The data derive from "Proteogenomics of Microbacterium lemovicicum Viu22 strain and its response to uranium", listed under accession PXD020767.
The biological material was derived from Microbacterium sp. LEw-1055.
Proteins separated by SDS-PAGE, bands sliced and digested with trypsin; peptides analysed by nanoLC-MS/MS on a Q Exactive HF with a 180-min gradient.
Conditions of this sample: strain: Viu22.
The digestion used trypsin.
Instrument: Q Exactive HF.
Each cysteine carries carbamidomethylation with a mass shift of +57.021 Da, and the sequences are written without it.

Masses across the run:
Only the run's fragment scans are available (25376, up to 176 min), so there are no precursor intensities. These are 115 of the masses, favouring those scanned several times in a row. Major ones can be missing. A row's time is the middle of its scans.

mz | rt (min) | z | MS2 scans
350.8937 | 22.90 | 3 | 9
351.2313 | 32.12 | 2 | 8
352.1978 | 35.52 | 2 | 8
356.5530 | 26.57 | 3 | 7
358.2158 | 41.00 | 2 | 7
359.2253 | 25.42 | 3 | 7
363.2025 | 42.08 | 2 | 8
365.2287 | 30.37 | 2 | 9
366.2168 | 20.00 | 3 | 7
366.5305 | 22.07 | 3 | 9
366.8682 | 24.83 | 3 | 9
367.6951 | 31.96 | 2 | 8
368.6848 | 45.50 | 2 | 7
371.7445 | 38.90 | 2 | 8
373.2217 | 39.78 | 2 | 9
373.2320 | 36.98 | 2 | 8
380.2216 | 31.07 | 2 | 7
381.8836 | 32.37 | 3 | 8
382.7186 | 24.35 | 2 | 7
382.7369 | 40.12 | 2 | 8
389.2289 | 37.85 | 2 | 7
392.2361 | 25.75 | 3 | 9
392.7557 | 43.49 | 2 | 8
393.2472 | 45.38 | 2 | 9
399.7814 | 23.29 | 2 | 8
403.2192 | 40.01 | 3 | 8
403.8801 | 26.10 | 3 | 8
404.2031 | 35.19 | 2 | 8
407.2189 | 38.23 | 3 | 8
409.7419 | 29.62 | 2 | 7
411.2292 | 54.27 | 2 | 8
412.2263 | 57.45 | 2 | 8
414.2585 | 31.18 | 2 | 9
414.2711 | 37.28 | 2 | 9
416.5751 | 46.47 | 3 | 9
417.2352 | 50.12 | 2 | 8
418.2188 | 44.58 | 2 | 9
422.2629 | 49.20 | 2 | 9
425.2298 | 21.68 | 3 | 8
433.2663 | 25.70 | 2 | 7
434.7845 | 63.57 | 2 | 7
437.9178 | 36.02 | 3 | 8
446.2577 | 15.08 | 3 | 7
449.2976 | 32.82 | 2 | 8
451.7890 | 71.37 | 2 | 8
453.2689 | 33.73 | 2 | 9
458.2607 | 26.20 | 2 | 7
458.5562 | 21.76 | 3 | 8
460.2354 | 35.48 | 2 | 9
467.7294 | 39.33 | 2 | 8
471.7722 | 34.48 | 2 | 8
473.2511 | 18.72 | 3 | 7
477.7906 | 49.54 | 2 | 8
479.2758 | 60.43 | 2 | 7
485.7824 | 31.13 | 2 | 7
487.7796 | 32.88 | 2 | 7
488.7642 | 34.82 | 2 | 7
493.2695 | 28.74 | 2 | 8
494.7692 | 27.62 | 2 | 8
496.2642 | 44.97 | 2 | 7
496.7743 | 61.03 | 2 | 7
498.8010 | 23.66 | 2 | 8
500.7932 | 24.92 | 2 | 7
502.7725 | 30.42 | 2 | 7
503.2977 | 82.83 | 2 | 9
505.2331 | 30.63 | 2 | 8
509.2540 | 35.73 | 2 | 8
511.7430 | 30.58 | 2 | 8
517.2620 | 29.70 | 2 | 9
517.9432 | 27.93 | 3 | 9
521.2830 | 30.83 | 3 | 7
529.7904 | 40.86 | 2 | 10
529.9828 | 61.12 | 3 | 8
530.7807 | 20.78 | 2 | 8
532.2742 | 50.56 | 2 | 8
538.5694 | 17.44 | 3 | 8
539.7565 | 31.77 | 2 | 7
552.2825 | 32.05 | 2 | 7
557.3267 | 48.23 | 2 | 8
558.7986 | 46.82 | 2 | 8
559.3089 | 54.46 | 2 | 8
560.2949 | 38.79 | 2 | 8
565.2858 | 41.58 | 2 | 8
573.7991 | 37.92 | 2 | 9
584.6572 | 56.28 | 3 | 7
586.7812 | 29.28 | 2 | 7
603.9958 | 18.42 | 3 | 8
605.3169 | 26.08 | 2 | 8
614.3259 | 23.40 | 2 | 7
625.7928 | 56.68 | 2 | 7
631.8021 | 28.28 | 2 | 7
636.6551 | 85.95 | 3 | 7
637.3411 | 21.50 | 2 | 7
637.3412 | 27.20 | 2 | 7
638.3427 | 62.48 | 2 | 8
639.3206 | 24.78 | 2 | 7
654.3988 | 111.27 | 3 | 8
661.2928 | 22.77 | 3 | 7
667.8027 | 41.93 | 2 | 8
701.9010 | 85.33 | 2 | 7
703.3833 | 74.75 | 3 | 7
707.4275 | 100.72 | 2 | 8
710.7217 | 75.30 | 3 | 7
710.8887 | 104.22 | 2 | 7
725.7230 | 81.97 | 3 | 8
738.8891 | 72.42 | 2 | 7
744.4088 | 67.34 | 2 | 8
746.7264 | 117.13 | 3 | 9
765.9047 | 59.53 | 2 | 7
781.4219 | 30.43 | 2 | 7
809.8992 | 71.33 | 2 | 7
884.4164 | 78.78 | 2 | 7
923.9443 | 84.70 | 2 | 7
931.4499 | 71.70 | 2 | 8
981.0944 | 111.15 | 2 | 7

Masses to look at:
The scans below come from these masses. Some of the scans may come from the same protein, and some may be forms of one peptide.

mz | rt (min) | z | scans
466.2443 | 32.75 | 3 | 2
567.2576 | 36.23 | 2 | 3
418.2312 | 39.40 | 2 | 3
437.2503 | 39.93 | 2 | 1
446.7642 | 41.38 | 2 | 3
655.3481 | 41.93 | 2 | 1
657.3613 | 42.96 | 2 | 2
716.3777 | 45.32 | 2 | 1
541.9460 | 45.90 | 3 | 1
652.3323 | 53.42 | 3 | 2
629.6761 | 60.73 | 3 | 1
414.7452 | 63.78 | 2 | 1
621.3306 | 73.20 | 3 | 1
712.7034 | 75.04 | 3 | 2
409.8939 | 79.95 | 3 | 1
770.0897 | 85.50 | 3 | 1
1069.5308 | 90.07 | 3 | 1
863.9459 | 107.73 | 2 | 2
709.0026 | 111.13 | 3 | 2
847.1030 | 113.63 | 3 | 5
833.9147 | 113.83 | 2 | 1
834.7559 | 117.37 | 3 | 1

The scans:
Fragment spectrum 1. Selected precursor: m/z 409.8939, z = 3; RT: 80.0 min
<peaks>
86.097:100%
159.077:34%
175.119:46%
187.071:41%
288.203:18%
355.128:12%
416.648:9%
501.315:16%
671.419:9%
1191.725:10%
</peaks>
Peptide matches:
  DAGEIAGLNVLR, probability 0.90
Identified fragments:
  175.119 y1
  288.203 y2
  501.315 y4
  671.419 y6
  187.071 b2
  355.128 b4-H2O
  159.077 a2
  86.097 imm(L/I)

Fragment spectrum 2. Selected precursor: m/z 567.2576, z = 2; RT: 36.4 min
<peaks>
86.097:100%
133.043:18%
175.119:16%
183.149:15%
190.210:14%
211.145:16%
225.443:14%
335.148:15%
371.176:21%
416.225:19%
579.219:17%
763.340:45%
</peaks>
Peptide matches:
  CPIAIDECR, probability 0.99
Identified fragments:
  175.119 y1
  335.148 y2
  579.219 y4
  763.340 y6
  371.176 b3
  133.043 a1
  183.149 internal-PI-CO
  211.145 internal-PI
  86.097 imm(L/I)

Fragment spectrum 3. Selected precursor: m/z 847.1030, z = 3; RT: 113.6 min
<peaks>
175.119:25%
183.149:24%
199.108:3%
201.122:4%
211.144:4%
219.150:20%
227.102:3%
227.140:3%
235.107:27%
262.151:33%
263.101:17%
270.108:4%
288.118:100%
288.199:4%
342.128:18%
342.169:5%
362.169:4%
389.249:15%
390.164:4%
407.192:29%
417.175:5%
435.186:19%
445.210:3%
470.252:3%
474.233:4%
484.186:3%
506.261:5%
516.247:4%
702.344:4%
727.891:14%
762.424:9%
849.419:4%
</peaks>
Peptide matches:
  TADFVPLPEDPAGPVRDMIETLR, probability 0.90
Identified fragments:
  175.119 y1
  288.199 y2
  389.249 y3
  762.424 y6
  727.891 y13(2+)
  288.118 b3
  435.186 b4
  270.108 b3-H2O
  417.175 b4-H2O
  516.247 b5-H2O
  407.192 a4
  183.149 internal-PL-CO
  199.108 internal-PE-CO
  211.144 internal-PL
  227.102 internal-PE
  235.107 internal-DF-CO
  263.101 internal-DF
  342.128 internal-PED
  362.169 internal-DFV

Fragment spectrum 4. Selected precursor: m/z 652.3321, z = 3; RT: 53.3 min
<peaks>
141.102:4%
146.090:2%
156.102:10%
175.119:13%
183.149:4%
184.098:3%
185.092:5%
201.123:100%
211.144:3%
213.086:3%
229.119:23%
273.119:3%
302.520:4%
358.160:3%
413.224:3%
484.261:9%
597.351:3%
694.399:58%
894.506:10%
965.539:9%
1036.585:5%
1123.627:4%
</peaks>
Peptide matches:
  DIETTGNTSAASIPLATHR, probability 0.99
Source protein: Beta-ketoacyl-[acyl-carrier-protein] synthase III (fabH, A0A147EUZ4, Microbacterium testaceum)
Identified fragments:
  175.119 y1
  413.224 y3
  484.261 y4
  597.351 y5
  694.399 y6
  894.506 y8
  965.539 y9
  1036.585 y10
  1123.627 y11
  229.119 b2
  358.160 b3
  201.123 a2
  183.149 internal-IP-CO
  211.144 internal-IP
  273.119 internal-TGN

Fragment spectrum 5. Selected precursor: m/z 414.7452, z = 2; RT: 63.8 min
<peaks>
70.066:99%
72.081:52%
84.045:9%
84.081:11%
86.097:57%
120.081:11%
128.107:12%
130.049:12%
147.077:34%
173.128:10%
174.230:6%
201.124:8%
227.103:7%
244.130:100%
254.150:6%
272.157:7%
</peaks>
Peptide matches:
  VTLGTLPQ, probability 0.90
Identified fragments:
  147.077 y1
  244.130 y2
  201.124 b2
  130.049 y1-NH3
  227.103 y2-NH3
  173.128 a2
  70.066 imm(P)
  72.081 imm(V)
  84.045 imm(Q-NH3)
  86.097 imm(L/I)

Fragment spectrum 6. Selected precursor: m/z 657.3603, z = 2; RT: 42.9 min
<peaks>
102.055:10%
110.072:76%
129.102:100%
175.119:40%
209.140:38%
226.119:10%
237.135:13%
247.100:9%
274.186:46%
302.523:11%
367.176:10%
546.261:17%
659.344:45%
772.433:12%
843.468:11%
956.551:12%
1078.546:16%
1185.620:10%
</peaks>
Peptide matches:
  KNDLAILGENAR, probability 0.99
Identified fragments:
  175.119 y1
  546.261 y5
  659.344 y6
  772.433 y7
  843.468 y8
  956.551 y9
  1185.620 y11
  226.119 b2-NH3
  102.055 imm(E)

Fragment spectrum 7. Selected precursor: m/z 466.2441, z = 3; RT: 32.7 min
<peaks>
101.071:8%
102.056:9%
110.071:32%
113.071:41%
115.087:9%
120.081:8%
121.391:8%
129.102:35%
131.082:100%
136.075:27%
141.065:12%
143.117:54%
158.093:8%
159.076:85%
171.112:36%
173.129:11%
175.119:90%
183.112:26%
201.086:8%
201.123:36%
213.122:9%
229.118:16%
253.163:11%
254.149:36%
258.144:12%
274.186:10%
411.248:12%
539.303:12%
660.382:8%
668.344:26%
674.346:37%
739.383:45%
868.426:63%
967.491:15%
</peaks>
Peptide matches:
  GTLSAVEAEQHVR, probability 0.99
Identified fragments:
  175.119 y1
  274.186 y2
  411.248 y3
  539.303 y4
  668.344 y5
  739.383 y6
  868.426 y7
  967.491 y8
  159.076 b2
  158.093 y1-NH3
  141.065 b2-H2O
  254.149 b3-H2O
  131.082 a2
  143.117 internal-AV-CO
  171.112 internal-AV
  173.129 internal-LS-CO
  183.112 internal-LS-H2O
  201.086 internal-EA
  201.123 internal-LS
  229.118 internal-VE
  258.144 internal-SAV
  101.071 imm(Q)
  102.056 imm(E)
  110.071 imm(H)

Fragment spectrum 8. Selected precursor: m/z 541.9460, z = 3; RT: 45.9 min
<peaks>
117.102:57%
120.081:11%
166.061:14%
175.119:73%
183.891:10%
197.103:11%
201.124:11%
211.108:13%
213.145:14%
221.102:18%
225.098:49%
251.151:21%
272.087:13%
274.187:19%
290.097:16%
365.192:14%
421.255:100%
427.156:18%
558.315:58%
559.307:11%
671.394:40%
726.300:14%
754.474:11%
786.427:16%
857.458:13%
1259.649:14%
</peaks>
Peptide matches:
  VQHSSDLADIHFVR, probability 0.99
Identified fragments:
  175.119 y1
  274.187 y2
  421.255 y3
  558.315 y4
  671.394 y5
  786.427 y6
  857.458 y7
  365.192 b3
  211.108 b2-NH3
  197.103 internal-HS-CO
  225.098 internal-HS
  251.151 internal-IH
  272.087 internal-SSD-H2O
  290.097 internal-SSD
  427.156 internal-HSSD
  120.081 imm(F)

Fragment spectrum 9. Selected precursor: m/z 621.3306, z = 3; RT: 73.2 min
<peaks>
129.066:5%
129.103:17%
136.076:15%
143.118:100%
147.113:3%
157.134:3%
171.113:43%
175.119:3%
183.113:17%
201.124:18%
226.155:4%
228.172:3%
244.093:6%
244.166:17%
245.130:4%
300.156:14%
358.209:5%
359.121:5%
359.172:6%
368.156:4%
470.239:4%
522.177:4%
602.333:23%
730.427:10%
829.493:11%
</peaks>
Peptide matches:
  GLEVGADDYIVKPFNPK, probability 0.99
Identified fragments:
  147.113 y1
  244.166 y2
  358.209 y3
  602.333 y5
  730.427 y6
  829.493 y7
  171.113 b2
  300.156 b3
  129.103 y1-H2O
  226.155 y2-H2O
  143.118 a2
  129.066 internal-GA
  228.172 internal-VK
  244.093 internal-GAD
  245.130 internal-PF
  359.121 internal-GADD
  359.172 internal-PFN
  136.076 imm(Y)

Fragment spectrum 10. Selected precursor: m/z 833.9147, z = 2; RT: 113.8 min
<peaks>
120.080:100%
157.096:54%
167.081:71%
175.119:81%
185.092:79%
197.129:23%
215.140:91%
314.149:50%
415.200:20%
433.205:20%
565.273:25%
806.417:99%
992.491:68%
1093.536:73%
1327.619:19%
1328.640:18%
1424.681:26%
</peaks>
Peptide matches:
  EIPSFTWGAIFQDR, probability 0.99
Source protein: a variant or close relative of Uncharacterized protein (NS220_03580, A0A147F010, Microbacterium testaceum)
Identified fragments:
  175.119 y1
  565.273 y4
  806.417 y7
  992.491 y8
  1093.536 y9
  1327.619 y11
  1424.681 y12
  215.140 a2
  157.096 internal-PS-CO
  167.081 internal-PS-H2O
  185.092 internal-PS
  433.205 internal-PSFT
  120.080 imm(F)

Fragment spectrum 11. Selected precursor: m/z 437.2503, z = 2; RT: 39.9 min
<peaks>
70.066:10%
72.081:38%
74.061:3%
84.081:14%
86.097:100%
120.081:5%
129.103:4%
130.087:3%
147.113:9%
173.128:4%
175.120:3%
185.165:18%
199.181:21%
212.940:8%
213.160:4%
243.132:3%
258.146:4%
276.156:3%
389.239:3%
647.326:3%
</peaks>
Peptide matches:
  LIEELEK, probability 0.99
Identified fragments:
  147.113 y1
  276.156 y2
  389.239 y3
  647.326 y5
  129.103 y1-H2O
  130.087 y1-NH3
  258.146 y2-H2O
  199.181 a2
  243.132 internal-IE
  84.081 imm(K-NH3)
  86.097 imm(L/I)

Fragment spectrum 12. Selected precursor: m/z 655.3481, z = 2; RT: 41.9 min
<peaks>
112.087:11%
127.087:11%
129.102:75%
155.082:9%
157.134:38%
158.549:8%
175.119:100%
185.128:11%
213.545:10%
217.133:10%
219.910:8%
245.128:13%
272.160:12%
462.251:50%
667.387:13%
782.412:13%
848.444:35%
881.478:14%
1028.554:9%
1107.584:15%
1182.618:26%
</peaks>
Peptide matches: unassigned

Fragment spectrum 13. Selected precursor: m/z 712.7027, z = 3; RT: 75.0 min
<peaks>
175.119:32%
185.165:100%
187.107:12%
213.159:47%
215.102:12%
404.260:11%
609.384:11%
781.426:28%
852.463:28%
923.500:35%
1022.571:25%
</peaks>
Peptide matches:
  LVVDVDGDETAVAAGDVVHVR, probability 0.90
Identified fragments:
  175.119 y1
  609.384 y5
  781.426 y7
  852.463 y8
  923.500 y9
  1022.571 y10
  213.159 b2
  185.165 a2
  187.107 internal-VD-CO
  215.102 internal-VD

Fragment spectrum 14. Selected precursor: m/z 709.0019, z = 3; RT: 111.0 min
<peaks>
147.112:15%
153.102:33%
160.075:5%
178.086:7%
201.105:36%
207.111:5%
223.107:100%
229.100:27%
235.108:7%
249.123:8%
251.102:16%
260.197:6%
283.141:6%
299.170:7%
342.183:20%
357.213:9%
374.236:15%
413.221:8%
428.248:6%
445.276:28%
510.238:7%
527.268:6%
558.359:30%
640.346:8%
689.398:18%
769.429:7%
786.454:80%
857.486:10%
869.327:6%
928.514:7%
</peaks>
Peptide matches:
  SYGTFDDTFYAAPMLANLK, probability 0.99
Identified fragments:
  147.112 y1
  260.197 y2
  374.236 y3
  445.276 y4
  558.359 y5
  689.398 y6
  786.454 y7
  857.486 y8
  928.514 y9
  251.102 b2
  357.213 y3-NH3
  428.248 y4-NH3
  769.429 y7-NH3
  869.327 b8-H2O
  223.107 a2
  201.105 internal-PM-CO
  207.111 internal-YA-CO
  229.100 internal-PM
  235.108 internal-YA
  249.123 internal-TF
  299.170 internal-LAN
  342.183 internal-PML
  413.221 internal-APML
  640.346 internal-PMLANL

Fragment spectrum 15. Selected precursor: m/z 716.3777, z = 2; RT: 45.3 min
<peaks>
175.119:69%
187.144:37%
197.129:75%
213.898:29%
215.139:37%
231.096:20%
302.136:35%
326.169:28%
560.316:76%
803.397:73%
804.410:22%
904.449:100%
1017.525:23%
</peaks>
Peptide matches:
  LTEALTGADAGAVSR, probability 0.90
Identified fragments:
  175.119 y1
  560.316 y6
  803.397 y9
  904.449 y10
  1017.525 y11
  215.139 b2
  197.129 b2-H2O
  326.169 b3-H2O
  187.144 a2
  231.096 internal-TE
  302.136 internal-TEA

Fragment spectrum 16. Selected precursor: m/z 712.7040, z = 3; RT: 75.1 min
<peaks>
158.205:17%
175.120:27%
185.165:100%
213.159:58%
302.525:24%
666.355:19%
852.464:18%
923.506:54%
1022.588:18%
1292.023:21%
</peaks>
Same precursor as scan 13 and at about the same time. The peaks in common include scan 13's b2, y1, y8, y9 and y10.
Peptide matches:
  LVVDVDGDETAVAAGDVVHVR, probability 0.90
Identified fragments:
  175.120 y1
  852.464 y8
  923.506 y9
  1022.588 y10
  213.159 b2
  185.165 a2

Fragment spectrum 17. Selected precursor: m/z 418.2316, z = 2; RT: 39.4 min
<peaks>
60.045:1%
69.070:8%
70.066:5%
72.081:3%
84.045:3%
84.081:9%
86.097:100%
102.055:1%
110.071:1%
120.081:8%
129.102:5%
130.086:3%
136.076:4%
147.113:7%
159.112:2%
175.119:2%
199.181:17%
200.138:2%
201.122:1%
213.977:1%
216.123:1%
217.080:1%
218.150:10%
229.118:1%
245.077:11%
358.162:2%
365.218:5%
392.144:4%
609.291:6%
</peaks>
Peptide matches:
  IIDEFAK, probability 0.70
  something else, probability 0.30
Source protein: Beta-ketoacyl-[acyl-carrier-protein] synthase III (fabH, A0A147EUZ4, Microbacterium testaceum), if the peptide is right
Identified fragments:
  147.113 y1
  218.150 y2
  365.218 y3
  609.291 y5
  129.102 y1-H2O
  130.086 y1-NH3
  200.138 y2-H2O
  201.122 y2-NH3
  199.181 a2
  217.080 internal-DE-CO
  229.118 internal-ID
  245.077 internal-DE
  358.162 internal-IDE
  392.144 internal-DEF
  84.045 imm(E-H2O)
  84.081 imm(K-NH3)
  86.097 imm(L/I)
  102.055 imm(E)
  120.081 imm(F)

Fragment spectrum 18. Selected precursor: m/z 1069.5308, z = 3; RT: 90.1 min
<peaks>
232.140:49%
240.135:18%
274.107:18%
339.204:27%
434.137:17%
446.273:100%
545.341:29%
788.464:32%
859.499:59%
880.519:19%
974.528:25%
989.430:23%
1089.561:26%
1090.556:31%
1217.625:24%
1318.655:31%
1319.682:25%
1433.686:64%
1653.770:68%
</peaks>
Peptide matches:
  SDACVAAGKEPIQLLGYDTQDDATAAVTLGR, probability 0.90
Identified fragments:
  232.140 y2
  446.273 y4
  545.341 y5
  788.464 y8
  859.499 y9
  974.528 y10
  1089.561 y11
  1217.625 y12
  1318.655 y13
  1433.686 y14
  1653.770 y16
  274.107 b3
  434.137 b4
  989.430 b10
  339.204 internal-PIQ
  1090.556 y11+i

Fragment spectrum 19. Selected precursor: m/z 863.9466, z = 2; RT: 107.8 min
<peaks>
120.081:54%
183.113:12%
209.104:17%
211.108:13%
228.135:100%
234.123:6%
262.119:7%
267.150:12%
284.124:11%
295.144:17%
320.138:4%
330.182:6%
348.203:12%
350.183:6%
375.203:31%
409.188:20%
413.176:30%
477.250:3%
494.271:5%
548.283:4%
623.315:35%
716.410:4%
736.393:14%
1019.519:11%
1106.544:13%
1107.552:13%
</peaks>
Peptide matches:
  LNFFVSPADLPLHAEG, probability 0.90
Identified fragments:
  413.176 y4
  623.315 y6
  736.393 y7
  1019.519 y10
  1106.544 y11
  228.135 b2
  375.203 b3
  211.108 b2-NH3
  209.104 internal-HA
  234.123 internal-NF-CO
  262.119 internal-NF
  267.150 internal-FF-CO
  284.124 internal-PAD
  295.144 internal-FF
  348.203 internal-PLH
  409.188 internal-NFF
  548.283 internal-PLHAE
  120.081 imm(F)
  1107.552 y11+i

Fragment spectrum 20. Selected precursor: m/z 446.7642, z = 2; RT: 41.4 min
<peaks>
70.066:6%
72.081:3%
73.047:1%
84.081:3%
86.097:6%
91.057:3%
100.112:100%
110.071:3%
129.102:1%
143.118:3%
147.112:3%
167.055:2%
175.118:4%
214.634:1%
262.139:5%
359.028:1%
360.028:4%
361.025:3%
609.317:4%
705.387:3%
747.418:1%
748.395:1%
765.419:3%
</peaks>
Peptide matches: not identified

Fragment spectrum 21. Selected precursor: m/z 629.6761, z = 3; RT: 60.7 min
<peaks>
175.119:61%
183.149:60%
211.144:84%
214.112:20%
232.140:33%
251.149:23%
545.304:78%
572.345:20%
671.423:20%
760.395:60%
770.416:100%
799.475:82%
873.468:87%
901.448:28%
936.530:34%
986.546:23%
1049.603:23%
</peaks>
Peptide matches:
  LRDVTANMLISQPSVSR, probability 0.90
Identified fragments:
  175.119 y1
  545.304 y5
  760.395 y7
  873.468 y8
  770.416 b7
  901.448 b8

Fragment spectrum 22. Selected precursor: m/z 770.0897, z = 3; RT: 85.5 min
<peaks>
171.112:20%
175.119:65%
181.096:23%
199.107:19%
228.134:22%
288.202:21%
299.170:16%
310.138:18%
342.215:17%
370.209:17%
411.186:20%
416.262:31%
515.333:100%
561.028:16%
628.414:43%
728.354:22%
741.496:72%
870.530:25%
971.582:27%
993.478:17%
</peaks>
Peptide matches: not identified

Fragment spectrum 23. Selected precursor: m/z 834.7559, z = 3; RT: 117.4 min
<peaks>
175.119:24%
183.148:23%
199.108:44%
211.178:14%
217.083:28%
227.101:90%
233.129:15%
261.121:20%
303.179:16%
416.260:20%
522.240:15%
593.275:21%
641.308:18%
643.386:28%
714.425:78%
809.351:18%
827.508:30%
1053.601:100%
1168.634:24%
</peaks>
Peptide matches:
  TDPYFNAPLSEVDPEIAQVLQR, probability 0.90
Identified fragments:
  175.119 y1
  303.179 y2
  416.260 y3
  643.386 y5
  714.425 y6
  827.508 y7
  1053.601 y9
  1168.634 y10
  217.083 b2
  809.351 b7
  199.108 internal-PE-CO
  227.101 internal-PE
  233.129 internal-PY-CO
  261.121 internal-PY
  593.275 internal-PYFNA

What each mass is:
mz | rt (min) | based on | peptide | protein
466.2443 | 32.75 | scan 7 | GTLSAVEAEQHVR | -
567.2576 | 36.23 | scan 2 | CPIAIDECR | -
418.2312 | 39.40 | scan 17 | IIDEFAK (uncertain) | fabH, if the peptide is right
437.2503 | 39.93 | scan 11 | LIEELEK | -
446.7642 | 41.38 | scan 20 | unlabelled | -
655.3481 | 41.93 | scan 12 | unlabelled | -
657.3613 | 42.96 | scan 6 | KNDLAILGENAR | -
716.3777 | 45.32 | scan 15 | LTEALTGADAGAVSR | -
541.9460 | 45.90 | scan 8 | VQHSSDLADIHFVR | -
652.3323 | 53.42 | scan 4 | DIETTGNTSAASIPLATHR | fabH
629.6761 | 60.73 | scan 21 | LRDVTANMLISQPSVSR | -
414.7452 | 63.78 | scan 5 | VTLGTLPQ | -
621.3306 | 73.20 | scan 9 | GLEVGADDYIVKPFNPK | -
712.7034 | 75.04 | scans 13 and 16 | LVVDVDGDETAVAAGDVVHVR | -
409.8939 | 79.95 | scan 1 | DAGEIAGLNVLR | -
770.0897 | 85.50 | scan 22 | unlabelled | -
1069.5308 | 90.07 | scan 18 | SDACVAAGKEPIQLLGYDTQDDATAAVTLGR | -
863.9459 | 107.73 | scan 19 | LNFFVSPADLPLHAEG | -
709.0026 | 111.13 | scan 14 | SYGTFDDTFYAAPMLANLK | -
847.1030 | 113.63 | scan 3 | TADFVPLPEDPAGPVRDMIETLR | -
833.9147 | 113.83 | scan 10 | EIPSFTWGAIFQDR | a variant or close relative of Uncharacterized protein (A0A147F010)
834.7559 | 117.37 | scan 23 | TDPYFNAPLSEVDPEIAQVLQR | -